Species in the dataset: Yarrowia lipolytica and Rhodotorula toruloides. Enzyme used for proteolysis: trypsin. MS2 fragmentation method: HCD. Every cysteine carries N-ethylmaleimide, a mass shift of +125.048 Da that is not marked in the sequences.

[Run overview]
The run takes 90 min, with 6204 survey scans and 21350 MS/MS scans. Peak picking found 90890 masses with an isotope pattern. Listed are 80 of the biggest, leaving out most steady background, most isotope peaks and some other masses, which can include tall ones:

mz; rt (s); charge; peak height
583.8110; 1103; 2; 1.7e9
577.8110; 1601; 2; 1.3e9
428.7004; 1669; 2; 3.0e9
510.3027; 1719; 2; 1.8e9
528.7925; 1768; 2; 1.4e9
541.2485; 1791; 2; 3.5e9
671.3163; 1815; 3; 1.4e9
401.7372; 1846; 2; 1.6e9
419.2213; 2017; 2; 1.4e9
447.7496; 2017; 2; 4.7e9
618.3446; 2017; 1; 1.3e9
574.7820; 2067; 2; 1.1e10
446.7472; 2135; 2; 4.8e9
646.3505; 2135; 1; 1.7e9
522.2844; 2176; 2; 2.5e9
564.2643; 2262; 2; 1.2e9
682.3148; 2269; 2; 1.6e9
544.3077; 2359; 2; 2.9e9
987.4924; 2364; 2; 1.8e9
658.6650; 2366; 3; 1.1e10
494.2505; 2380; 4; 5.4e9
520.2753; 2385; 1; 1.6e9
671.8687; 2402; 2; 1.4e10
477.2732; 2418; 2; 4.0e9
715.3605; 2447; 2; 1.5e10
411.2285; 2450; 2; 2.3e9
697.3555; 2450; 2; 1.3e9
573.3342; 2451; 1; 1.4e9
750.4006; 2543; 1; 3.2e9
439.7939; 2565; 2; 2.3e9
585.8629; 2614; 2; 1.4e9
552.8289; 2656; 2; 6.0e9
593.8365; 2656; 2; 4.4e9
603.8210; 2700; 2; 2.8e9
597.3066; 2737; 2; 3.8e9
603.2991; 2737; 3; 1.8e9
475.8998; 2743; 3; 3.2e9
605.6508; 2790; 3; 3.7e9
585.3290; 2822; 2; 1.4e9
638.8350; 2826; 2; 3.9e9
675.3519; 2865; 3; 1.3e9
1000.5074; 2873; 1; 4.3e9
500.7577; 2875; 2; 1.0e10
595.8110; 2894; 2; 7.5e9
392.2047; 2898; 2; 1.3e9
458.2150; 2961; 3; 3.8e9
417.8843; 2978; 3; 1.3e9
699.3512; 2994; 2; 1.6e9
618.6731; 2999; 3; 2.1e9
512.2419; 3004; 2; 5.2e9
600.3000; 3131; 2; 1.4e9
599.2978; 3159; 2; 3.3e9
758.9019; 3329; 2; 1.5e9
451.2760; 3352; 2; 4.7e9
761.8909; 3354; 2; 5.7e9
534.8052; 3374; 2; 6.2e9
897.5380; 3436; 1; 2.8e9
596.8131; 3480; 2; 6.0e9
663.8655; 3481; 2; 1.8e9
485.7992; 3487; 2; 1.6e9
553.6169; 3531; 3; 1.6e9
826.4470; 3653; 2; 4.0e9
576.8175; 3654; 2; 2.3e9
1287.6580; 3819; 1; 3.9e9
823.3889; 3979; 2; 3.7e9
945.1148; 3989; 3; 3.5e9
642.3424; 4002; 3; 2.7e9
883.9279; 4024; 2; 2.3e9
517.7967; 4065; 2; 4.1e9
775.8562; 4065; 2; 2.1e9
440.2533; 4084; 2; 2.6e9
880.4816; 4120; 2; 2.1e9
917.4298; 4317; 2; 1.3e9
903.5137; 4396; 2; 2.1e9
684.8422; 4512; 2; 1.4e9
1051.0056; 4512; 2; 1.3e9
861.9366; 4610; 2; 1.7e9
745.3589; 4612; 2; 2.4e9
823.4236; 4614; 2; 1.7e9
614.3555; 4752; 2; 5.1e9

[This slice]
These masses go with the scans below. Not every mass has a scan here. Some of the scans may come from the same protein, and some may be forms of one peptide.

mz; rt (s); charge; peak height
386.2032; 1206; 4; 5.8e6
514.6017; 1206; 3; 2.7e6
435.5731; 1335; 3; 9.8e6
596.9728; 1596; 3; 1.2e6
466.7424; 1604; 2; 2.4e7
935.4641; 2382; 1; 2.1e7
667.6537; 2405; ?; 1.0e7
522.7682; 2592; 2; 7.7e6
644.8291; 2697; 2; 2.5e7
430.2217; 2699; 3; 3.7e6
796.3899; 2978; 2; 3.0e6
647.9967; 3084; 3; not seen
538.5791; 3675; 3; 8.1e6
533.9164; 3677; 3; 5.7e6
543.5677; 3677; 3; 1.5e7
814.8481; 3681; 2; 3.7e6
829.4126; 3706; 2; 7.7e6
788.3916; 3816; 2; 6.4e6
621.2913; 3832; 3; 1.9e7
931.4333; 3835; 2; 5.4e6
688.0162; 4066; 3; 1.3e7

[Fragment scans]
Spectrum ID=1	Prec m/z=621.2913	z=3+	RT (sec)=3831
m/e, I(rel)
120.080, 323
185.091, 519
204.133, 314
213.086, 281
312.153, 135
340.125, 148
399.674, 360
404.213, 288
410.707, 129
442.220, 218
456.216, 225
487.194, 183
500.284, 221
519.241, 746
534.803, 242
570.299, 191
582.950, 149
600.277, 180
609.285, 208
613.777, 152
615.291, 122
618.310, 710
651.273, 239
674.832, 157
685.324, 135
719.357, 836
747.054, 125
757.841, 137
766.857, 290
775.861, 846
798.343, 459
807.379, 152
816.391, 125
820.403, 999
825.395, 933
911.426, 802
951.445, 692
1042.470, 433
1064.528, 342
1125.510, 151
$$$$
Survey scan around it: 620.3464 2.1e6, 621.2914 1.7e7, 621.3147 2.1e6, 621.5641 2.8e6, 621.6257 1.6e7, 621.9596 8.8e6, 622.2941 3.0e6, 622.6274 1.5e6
Proposed peptide: DPVSDHFLMTTVDAEGK
Confidence: 99%
Protein: Acyl-CoA N-acyltransferase (FGENESH: predicted gene_2.526, A0A0K3CE79)
Ions assigned:
ion	m/z
y2 +GK	204.133
y4 +AE	404.213
y5 +D	519.241
y6 +V	618.310
y7 +T	719.357
y8 +T	820.403
y8++	410.707
y9 +M	951.445
y10 +L	1064.528
y12++ +HF	674.832
y14++ +SD	775.861
y15++ +V	825.395
y16+++ +P	582.950
b2 +DP	213.086
b3 +V	312.153
b6 +SDH	651.273
b7 +F	798.343
b7++	399.674
b8 +L	911.426
b8++	456.216
b9 +M	1042.470
y14-H2O++	766.857
y15-H2O++	816.391
b10-H2O	1125.510
b11-H2O++	613.777
a2	185.091
p-H2O+++	615.291
internal-SDH	340.125
internal-SDHF	487.194
imm. F	120.080

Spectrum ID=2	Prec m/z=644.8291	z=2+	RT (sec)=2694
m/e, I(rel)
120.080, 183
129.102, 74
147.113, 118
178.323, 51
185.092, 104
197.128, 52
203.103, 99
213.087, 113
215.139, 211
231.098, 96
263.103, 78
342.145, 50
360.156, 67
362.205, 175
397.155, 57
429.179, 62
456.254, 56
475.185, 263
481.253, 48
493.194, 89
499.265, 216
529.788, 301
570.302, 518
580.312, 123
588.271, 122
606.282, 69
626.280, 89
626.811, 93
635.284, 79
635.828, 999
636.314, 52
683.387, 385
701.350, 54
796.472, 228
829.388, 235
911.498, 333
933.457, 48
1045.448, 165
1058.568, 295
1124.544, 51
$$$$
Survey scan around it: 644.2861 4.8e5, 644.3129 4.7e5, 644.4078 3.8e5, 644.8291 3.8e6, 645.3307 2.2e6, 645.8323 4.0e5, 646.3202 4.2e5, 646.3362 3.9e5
Proposed peptide: ETFDLIAHSQK
Confidence: 99%
Protein: Acyl-CoA N-acyltransferase (FGENESH: predicted gene_2.526, A0A0K3CE79)
Ions assigned:
ion	m/z
y1 +K	147.113
y3 +SQ	362.205
y4 +H	499.265
y5 +A	570.302
y6 +I	683.387
y7 +L	796.472
y8 +D	911.498
y8++	456.254
y9 +F	1058.568
y9++	529.788
y10++ +T	580.312
b2 +ET	231.098
b4 +FD	493.194
b5 +L	606.282
y1-H2O	129.102
y4-H2O	481.253
b2-H2O	213.087
b3-H2O	360.156
b4-H2O	475.185
b5-H2O	588.271
b6-H2O	701.350
b10-H2O	1124.544
a2	203.103
p-H2O++	635.828
p-NH3++	636.314
internal-FD	263.103
imm. F	120.080

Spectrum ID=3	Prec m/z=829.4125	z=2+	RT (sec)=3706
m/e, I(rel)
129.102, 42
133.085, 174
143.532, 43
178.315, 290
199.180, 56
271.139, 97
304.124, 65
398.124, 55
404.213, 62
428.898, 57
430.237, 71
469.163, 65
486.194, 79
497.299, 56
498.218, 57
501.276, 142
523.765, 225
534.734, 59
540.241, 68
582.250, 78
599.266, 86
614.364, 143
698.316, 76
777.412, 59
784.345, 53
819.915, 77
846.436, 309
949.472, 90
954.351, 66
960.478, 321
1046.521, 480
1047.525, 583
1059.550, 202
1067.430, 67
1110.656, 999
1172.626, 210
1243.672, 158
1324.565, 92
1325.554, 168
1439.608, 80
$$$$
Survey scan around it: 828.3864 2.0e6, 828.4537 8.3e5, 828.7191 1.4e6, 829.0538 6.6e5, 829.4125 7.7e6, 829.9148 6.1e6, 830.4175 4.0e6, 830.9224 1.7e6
Proposed peptide: DGNQALVNPMTIEQK
Confidence: 90%
Protein: 2-isopropylmalate synthase (FGENESH: predicted gene_7.356, A0A0K3CHY4)
Ions assigned:
ion	m/z
y3 +EQK	404.213
y7	846.436
y8 +N	960.478
y9 +V	1059.550
y10 +L	1172.626
y11 +A	1243.672
b5	486.194
y1-H2O	129.102
b5-NH3	469.163
b6-NH3	582.250

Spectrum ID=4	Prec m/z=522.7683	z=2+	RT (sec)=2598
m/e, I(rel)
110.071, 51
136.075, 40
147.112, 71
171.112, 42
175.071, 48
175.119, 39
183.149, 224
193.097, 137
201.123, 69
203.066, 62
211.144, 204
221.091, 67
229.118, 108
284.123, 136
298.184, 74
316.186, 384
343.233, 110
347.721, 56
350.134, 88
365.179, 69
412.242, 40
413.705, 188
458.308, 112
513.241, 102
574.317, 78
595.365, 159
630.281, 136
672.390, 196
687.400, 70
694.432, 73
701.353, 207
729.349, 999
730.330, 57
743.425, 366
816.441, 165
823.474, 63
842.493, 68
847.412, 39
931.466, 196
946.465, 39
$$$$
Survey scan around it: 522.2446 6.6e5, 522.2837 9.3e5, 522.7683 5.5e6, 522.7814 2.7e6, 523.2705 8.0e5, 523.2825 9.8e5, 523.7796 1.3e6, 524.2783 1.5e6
Proposed peptide: DRDGSVVPIS
Confidence: 55%
Other candidates: another sequence or form 45%
Protein: Ubiquitin-like domain-containing protein (FGENESH: predicted gene_17.10, A0A0K3CVG8), if the peptide is right
Ions assigned:
ion	m/z
y3 +PIS	316.186
b6	630.281
b7 +V	729.349
b7++	365.179
b8++ +P	413.705
y2-H2O	201.123
a7	701.353
Apparently also in the isolation window: LDELNAEIK, 2+, precursor 522.78. Ions: y1 147.112, b2 229.118, y5 574.317, y6 687.400, y7 816.441, y8 931.466

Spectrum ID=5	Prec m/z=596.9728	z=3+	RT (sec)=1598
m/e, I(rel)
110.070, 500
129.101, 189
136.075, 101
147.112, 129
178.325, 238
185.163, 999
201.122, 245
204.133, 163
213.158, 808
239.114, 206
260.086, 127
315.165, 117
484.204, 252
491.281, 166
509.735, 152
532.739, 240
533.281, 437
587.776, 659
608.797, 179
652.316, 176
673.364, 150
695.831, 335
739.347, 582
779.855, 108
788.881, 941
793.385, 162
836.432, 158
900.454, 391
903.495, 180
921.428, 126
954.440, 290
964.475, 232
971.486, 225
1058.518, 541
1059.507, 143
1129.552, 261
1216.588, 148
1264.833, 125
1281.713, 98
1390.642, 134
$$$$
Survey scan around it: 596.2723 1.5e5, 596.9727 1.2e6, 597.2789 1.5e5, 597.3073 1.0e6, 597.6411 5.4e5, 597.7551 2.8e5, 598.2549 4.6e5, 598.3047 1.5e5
Proposed peptide: LVVSSSSASASNAHGSSIK
Confidence: 99%
Protein: Ubiquitin-like domain-containing protein (FGENESH: predicted gene_17.10, A0A0K3CVG8)
Ions assigned:
ion	m/z
y1 +K	147.112
y5	491.281
y9	900.454
y10 +A	971.486
y11 +S	1058.518
y12 +A	1129.552
y13 +S	1216.588
y13++	608.797
y14++ +S	652.316
y15 +S	1390.642
y15++	695.831
y16++ +S	739.347
y17++ +V	788.881
b2 +LV	213.158
y1-H2O	129.101
a2	185.163
internal-SI	201.122
imm. H	110.070

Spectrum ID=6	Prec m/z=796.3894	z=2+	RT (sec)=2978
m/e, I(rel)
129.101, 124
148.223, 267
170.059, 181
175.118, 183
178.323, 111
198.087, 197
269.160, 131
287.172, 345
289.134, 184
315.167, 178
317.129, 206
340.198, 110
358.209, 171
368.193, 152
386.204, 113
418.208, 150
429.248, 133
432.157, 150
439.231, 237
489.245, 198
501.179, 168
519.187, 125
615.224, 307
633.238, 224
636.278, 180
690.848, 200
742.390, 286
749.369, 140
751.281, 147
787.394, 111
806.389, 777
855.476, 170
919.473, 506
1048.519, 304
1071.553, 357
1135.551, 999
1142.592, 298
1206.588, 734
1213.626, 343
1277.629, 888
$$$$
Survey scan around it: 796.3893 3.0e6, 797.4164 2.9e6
Proposed peptide: GTGVAASELGLM[Oxidation]AGADR
Confidence: 99%
Protein: 2-isopropylmalate synthase (FGENESH: predicted gene_7.356, A0A0K3CHY4)
Ions assigned:
ion	m/z
y1 +R	175.118
y4 +GAD	418.208
y5 +A	489.245
y6 +M[Oxidation]	636.278
y7 +L	749.369
y8 +G	806.389
y9 +L	919.473
y10 +E	1048.519
y11 +S	1135.551
y12 +A	1206.588
y13 +A	1277.629
b4	315.167
b5 +A	386.204
y8-CH4SO	742.390
y9-CH4SO	855.476
y11-CH4SO	1071.553
y12-CH4SO	1142.592
y13-CH4SO	1213.626
b3-H2O	198.087
b5-H2O	368.193
b6-H2O	439.231
a4	287.172
a5	358.209
p-H2O++	787.394

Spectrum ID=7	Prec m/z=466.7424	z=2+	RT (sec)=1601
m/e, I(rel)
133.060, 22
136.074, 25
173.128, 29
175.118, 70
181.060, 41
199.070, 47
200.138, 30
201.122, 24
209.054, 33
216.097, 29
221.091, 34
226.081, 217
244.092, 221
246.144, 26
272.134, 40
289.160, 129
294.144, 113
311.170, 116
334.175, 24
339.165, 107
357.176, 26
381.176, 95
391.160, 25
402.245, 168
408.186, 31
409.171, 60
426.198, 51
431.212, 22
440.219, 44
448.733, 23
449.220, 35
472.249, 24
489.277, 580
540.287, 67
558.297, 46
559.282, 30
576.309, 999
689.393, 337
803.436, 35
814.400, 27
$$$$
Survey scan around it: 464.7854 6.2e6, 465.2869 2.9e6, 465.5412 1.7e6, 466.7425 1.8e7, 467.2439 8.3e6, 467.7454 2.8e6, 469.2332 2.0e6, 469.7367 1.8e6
Proposed peptide: ENLSSLNR
Confidence: 99%
Protein: BY PROTMAP: gi|472587431|gb|EMS24930.1| palmitoyl-protein thioesterase [Rhodosporidium toruloides NP11] gi|647401363|emb|CDR47545.1| RHTO0S14e05094g1_1 [Rhodosporidium toruloides] (FGENESH: predicted gene_2.708, A0A0K3C9Y1)
Ions assigned:
ion	m/z
y1 +R	175.118
y2 +N	289.160
y3 +L	402.245
y4 +S	489.277
y5 +S	576.309
y6 +L	689.393
y7 +N	803.436
b2 +EN	244.092
b3 +L	357.176
y2-NH3	272.134
y4-NH3	472.249
y5-H2O	558.297
y5-NH3	559.282
b2-H2O	226.081
b3-H2O	339.165
b4-H2O	426.198
a2	216.097
internal-LS-CO	173.128
internal-LS	201.122

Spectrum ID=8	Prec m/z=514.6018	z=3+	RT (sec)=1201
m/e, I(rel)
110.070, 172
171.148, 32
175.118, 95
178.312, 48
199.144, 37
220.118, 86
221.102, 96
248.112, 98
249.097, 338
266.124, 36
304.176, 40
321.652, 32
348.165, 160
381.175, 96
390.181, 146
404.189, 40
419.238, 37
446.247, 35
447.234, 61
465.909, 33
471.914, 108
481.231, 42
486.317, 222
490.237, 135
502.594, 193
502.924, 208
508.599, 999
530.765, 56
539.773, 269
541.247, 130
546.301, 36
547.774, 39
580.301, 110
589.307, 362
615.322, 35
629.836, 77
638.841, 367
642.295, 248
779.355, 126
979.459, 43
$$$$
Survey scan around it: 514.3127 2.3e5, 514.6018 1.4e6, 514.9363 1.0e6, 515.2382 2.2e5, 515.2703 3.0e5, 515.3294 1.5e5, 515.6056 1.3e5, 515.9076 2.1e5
Proposed peptide: QHVVVSLHTHNDR
Confidence: 99%
Protein: 2-isopropylmalate synthase (FGENESH: predicted gene_7.356, A0A0K3CHY4)
Ions assigned:
ion	m/z
y1 +R	175.118
y3 +ND	404.189
y4 +H	541.247
y5 +T	642.295
y5++	321.652
y6 +H	779.355
y6++	390.181
y8++ +SL	490.237
y9++ +V	539.773
y10++ +V	589.307
y11++ +V	638.841
y12+++ +H	471.914
b2 +QH	266.124
y6-H2O++	381.175
y8-H2O++	481.231
y9-H2O++	530.765
y10-H2O++	580.301
y11-H2O++	629.836
b2-H2O	248.112
b2-NH3	249.097
b3-NH3	348.165
b4-H2O	446.247
b4-NH3	447.234
b5-NH3	546.301
p-H2O+++	508.599
internal-VV-CO	171.148
internal-VV	199.144
imm. H	110.070

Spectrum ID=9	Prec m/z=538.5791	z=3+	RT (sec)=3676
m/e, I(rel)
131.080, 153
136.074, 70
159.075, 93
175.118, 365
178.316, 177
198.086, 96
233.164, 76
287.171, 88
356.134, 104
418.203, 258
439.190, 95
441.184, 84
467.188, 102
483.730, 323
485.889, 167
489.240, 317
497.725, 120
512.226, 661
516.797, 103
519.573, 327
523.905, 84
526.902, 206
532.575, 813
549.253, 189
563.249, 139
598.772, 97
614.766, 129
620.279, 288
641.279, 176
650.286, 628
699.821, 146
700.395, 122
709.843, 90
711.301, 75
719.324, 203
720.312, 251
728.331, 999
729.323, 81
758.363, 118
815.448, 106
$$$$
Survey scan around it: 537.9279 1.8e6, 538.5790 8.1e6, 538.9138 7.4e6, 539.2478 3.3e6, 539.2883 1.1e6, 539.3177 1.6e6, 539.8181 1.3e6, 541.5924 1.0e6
Relative to scan 6, this peptide measures about 21.95 Da heavier. The peaks in common include scan 6's y1, y4 and y5.
Proposed peptide: GTGVAASELGLMAGADR with a calcium ion in place of two protons (+37.947 Da); the site is not settled
Confidence: 90%
Protein: 2-isopropylmalate synthase (FGENESH: predicted gene_7.356, A0A0K3CHY4)
Ions assigned:
ion	m/z
y1 +R	175.118
y4 +GAD	418.203
y5 +A	489.240
y6 +M	620.279
y12++	614.766
y13++ +A	650.286
y14++ +V	699.821
y15++ +G	728.331
y15+++	485.889
y16+++ +T	519.573
b2 +GT	159.075
y13-H2O++	641.279
y15-H2O++	719.324
b3-H2O	198.086
a2	131.080
p-H2O+++	532.575

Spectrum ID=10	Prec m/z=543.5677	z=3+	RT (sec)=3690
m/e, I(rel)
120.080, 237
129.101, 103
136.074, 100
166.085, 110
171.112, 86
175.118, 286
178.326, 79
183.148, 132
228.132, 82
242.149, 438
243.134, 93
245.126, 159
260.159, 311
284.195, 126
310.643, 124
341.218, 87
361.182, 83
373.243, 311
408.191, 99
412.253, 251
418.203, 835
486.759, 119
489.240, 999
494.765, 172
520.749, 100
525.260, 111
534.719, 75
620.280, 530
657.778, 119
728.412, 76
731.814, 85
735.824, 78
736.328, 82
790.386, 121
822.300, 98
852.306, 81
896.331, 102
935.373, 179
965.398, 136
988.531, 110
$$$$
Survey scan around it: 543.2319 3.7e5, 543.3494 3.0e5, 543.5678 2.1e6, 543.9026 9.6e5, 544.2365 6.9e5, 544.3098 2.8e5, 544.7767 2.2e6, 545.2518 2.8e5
Against scan 9, the neutral mass is about 14.97 Da heavier. Recurring here: that scan's y1, y4, y5 and y6.
Proposed peptide: GTGVAASELGLMAGADR, carrying an iron(III) ion in place of three protons (+52.911 Da) at an undetermined site
Confidence: 90%
Protein: 2-isopropylmalate synthase (FGENESH: predicted gene_7.356, A0A0K3CHY4)
Ions assigned:
ion	m/z
y1 +R	175.118
y3 +AD	361.182
y4 +G	418.203
y5 +A	489.240
y5++	245.126
y6 +M	620.280
y6++	310.643
y8 +GL	790.386
b10	896.331
internal-VA	171.112
internal-GVA	228.132
internal-VAA	242.149
internal-LGL	284.195

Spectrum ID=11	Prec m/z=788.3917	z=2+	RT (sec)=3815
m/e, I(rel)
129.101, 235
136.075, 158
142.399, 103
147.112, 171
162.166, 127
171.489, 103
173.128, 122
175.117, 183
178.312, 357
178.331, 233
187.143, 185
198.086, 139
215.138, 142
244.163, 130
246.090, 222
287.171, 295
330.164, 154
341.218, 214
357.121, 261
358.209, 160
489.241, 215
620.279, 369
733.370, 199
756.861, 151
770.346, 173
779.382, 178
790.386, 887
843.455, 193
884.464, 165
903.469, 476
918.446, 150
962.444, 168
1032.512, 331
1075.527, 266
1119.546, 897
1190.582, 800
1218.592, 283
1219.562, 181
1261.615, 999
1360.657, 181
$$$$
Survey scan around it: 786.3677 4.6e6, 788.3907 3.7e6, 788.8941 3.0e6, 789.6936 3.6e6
Against scan 6, this peptide measures about 16.00 Da lighter. The peaks in common include that scan's y1 and y5. Moved by the same mass: that scan's y6 to 620.279, y7 to 733.370, y8 to 790.386, y9 to 903.469, y10 to 1032.512.
Proposed peptide: GTGVAASELGLMAGADR
Confidence: 99%
Protein: 2-isopropylmalate synthase (FGENESH: predicted gene_7.356, A0A0K3CHY4)
Ions assigned:
ion	m/z
y1 +R	175.117
y5	489.241
y6 +M	620.279
y7 +L	733.370
y8 +G	790.386
y9 +L	903.469
y10 +E	1032.512
y11 +S	1119.546
y12 +A	1190.582
y13 +A	1261.615
b3-H2O	198.086
p-H2O++	779.382
internal-SEL	330.164

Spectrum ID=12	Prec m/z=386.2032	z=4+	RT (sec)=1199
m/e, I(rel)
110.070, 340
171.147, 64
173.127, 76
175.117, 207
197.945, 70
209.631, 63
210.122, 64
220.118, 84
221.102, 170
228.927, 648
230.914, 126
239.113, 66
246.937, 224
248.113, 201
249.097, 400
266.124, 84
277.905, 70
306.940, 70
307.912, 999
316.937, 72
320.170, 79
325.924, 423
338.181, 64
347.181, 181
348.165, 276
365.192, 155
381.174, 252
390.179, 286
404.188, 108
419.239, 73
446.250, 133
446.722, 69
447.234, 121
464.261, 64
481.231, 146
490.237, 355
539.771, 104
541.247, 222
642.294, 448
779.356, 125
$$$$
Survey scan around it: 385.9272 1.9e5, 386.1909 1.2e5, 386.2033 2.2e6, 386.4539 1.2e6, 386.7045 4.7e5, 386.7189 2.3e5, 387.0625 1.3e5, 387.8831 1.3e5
The same neutral mass as scan 8, in a different charge state and at about the same time. Shared peaks include scan 8's y1, y3, y4, y5, y6, y6++, y8++ and y9++.
Proposed peptide: QHVVVSLHTHNDR
Confidence: 99%
Protein: 2-isopropylmalate synthase (FGENESH: predicted gene_7.356, A0A0K3CHY4)
Ions assigned:
ion	m/z
y1 +R	175.117
y3 +ND	404.188
y4 +H	541.247
y5 +T	642.294
y6 +H	779.356
y6++	390.179
y7++ +L	446.722
y8++ +S	490.237
y9++ +V	539.771
b2 +QH	266.124
b3 +V	365.192
b4 +V	464.261
y6-H2O++	381.174
y8-H2O++	481.231
b2-H2O	248.113
b2-NH3	249.097
b3-H2O	347.181
b3-NH3	348.165
b4-H2O	446.250
b4-NH3	447.234
internal-HT-H2O	221.102
internal-HT	239.113
internal-SLH-H2O	320.170
internal-SLH	338.181
imm. H	110.070

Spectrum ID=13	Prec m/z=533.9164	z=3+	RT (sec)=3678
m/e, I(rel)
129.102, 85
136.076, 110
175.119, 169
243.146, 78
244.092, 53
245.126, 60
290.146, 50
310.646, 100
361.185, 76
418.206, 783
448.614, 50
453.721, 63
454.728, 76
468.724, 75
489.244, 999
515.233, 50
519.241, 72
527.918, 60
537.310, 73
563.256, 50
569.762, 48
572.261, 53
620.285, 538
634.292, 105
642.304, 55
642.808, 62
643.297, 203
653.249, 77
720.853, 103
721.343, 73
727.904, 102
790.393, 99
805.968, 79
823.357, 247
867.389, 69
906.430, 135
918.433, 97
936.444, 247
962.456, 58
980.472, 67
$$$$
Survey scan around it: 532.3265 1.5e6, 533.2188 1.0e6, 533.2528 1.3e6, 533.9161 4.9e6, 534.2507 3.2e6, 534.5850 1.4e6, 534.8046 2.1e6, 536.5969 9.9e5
Against scan 11, the neutral mass is about 23.96 Da heavier. Recurring here: scan 11's y1, y5, y6 and y8.
Proposed peptide: GTGVAASELGLMAGADR, carrying an aluminium ion in place of three protons (+23.958 Da) at an undetermined site
Confidence: 90%
Protein: 2-isopropylmalate synthase (FGENESH: predicted gene_7.356, A0A0K3CHY4)
Ions assigned:
ion	m/z
y1 +R	175.119
y2 +D	290.146
y3 +A	361.185
y4 +G	418.206
y5 +A	489.244
y5++	245.126
y6 +M	620.285
y6++	310.646
y8 +GL	790.393
y11++ +SE[Cation:Al]L	572.261
y13++ +AA	643.297
y15++ +GV	721.343
b10	867.389
b11 +L	980.472
y11-H2O++	563.256
y13-H2O++	634.292
b11-H2O	962.456
p-H2O+++	527.918
internal-GAD	244.092

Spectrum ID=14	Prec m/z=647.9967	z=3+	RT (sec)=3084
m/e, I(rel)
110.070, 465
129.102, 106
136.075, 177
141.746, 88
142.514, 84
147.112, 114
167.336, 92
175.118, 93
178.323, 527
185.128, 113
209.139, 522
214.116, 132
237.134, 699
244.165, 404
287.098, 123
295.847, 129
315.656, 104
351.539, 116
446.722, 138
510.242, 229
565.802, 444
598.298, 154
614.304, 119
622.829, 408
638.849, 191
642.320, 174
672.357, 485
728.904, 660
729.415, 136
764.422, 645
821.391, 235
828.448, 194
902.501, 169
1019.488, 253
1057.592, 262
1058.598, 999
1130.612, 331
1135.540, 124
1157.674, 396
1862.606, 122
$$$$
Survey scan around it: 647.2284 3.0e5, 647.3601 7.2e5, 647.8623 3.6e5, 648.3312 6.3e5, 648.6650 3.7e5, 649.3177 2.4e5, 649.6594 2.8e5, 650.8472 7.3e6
Proposed peptide: DGNQALVNPMTIEQKQR
Confidence: 99%
Protein: 2-isopropylmalate synthase (FGENESH: predicted gene_7.356, A0A0K3CHY4)
Ions assigned:
ion	m/z
y1 +R	175.118
y7	902.501
y9 +PM	1130.612
y9++	565.802
y10++ +N	622.829
y11++ +V	672.357
y12++ +L	728.904
y13++ +A	764.422
y14++ +Q	828.448
b3 +DGN	287.098
y10-NH3++	614.304
p-NH3+++	642.320

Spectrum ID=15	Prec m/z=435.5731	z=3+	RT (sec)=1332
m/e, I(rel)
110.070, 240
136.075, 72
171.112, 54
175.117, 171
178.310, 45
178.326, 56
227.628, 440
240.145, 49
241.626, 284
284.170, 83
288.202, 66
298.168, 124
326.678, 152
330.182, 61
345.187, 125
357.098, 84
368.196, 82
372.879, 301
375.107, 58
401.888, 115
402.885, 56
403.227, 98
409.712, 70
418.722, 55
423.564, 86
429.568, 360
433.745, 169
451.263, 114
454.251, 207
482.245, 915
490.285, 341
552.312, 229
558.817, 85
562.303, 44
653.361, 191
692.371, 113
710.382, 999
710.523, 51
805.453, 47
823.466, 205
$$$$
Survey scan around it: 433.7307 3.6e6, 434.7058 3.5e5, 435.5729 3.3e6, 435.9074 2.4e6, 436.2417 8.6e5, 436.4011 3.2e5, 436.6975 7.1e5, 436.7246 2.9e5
Proposed peptide: RTSHLGTTYIR
Confidence: 99%
Protein: C3H1-type domain-containing protein (FGENESH: predicted gene_18.63, A0A0K3CW26)
Ions assigned:
ion	m/z
y1 +R	175.117
y2 +I	288.202
y3 +Y	451.263
y4 +T	552.312
y5 +T	653.361
y6 +G	710.382
y7 +L	823.466
b3 +RTS	345.187
b4 +H	482.245
b4++	241.626
b5++ +L	298.168
b6++ +G	326.678
y6-H2O	692.371
y7-H2O	805.453
y7-H2O++	403.227
b2-H2O	240.145
b7-H2O++	368.196
b8-H2O++	418.722
a4	454.251
p-H2O+++	429.568
internal-LG	171.112
imm. H	110.070
imm. Y	136.075

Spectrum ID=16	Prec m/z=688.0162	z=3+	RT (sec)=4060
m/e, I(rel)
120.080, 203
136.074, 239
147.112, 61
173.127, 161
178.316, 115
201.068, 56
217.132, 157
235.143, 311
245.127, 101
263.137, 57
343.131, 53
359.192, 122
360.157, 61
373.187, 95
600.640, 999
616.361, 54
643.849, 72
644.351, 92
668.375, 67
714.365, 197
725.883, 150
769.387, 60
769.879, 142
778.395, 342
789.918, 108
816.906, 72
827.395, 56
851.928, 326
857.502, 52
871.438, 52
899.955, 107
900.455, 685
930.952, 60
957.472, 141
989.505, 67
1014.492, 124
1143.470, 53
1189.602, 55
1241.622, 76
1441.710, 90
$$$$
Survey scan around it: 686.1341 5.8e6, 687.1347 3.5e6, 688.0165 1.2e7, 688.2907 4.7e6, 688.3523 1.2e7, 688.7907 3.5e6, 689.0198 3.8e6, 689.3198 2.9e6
Proposed peptide: YVPFQSVNLPDRTWPDK
Confidence: 99%
Protein: 2-isopropylmalate synthase (FGENESH: predicted gene_7.356, A0A0K3CHY4)
Ions assigned:
ion	m/z
y1 +K	147.112
y3 +PD	359.192
y8	1014.492
y10 +NL	1241.622
y12++ +SV	714.365
y13++ +Q	778.395
y14++ +F	851.928
y15++ +P	900.455
y15+++	600.640
b2 +YV	263.137
y13-H2O++	769.387
y13-NH3++	769.879
b2-H2O	245.127
a2	235.143
internal-PFQ	373.187
imm. F	120.080
imm. Y	136.074

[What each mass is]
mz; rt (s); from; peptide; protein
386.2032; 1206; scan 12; QHVVVSLHTHNDR; 2-isopropylmalate synthase (A0A0K3CHY4)
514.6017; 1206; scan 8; QHVVVSLHTHNDR; 2-isopropylmalate synthase (A0A0K3CHY4)
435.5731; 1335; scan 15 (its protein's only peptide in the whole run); RTSHLGTTYIR; C3H1-type domain-containing protein (A0A0K3CW26) (rests on one peptide)
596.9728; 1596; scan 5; LVVSSSSASASNAHGSSIK; Ubiquitin-like domain-containing protein (A0A0K3CVG8)
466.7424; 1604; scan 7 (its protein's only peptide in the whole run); ENLSSLNR; BY PROTMAP: gi|472587431|gb|EMS24930.1| palmitoyl-protein thioesterase [Rhodosporidium toruloides NP11] gi|647401363|emb|CDR47545.1| RHTO0S14e05094g1_1 [Rhodosporidium toruloides] (A0A0K3C9Y1) (rests on one peptide)
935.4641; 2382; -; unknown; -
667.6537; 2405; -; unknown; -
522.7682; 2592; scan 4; DRDGSVVPIS (uncertain); Ubiquitin-like domain-containing protein (A0A0K3CVG8), if the peptide is right
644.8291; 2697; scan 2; ETFDLIAHSQK; Acyl-CoA N-acyltransferase (A0A0K3CE79)
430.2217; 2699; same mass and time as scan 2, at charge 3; ETFDLIAHSQK; Acyl-CoA N-acyltransferase (A0A0K3CE79)
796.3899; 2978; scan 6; GTGVAASELGLM[Oxidation]AGADR; 2-isopropylmalate synthase (A0A0K3CHY4)
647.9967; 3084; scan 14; DGNQALVNPMTIEQKQR; 2-isopropylmalate synthase (A0A0K3CHY4)
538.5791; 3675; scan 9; GTGVAASELGLMAGADR, carrying a calcium ion in place of two protons (+37.947 Da) at an undetermined site; 2-isopropylmalate synthase (A0A0K3CHY4)
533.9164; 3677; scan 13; GTGVAASELGLMAGADR with an aluminium ion in place of three protons (+23.958 Da) (unlocalised); 2-isopropylmalate synthase (A0A0K3CHY4)
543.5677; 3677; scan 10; GTGVAASELGLMAGADR + an iron(III) ion in place of three protons (+52.911 Da) (site open); 2-isopropylmalate synthase (A0A0K3CHY4)
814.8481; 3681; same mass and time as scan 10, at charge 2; GTGVAASELGLMAGADR with an iron(III) ion in place of three protons (+52.911 Da); the site is not settled; 2-isopropylmalate synthase (A0A0K3CHY4)
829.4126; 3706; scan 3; DGNQALVNPMTIEQK; 2-isopropylmalate synthase (A0A0K3CHY4)
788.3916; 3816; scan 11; GTGVAASELGLMAGADR; 2-isopropylmalate synthase (A0A0K3CHY4)
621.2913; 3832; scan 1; DPVSDHFLMTTVDAEGK; Acyl-CoA N-acyltransferase (A0A0K3CE79)
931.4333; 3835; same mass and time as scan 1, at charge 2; DPVSDHFLMTTVDAEGK; Acyl-CoA N-acyltransferase (A0A0K3CE79)
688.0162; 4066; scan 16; YVPFQSVNLPDRTWPDK; 2-isopropylmalate synthase (A0A0K3CHY4)

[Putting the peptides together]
- Scans 1 and 2: 2 peptides of Acyl-CoA N-acyltransferase (FGENESH: predicted gene_2.526, A0A0K3CE79). These scans cover residues 128-138 and 229-245 of its 355 residues.
- Scans 3, 6, 8, 9, 10, 11, 12, 13, 14 and 16: 5 peptides of 2-isopropylmalate synthase (FGENESH: predicted gene_7.356, A0A0K3CHY4). These scans cover residues 36-52, 67-83 and 272-301 of its 614 residues.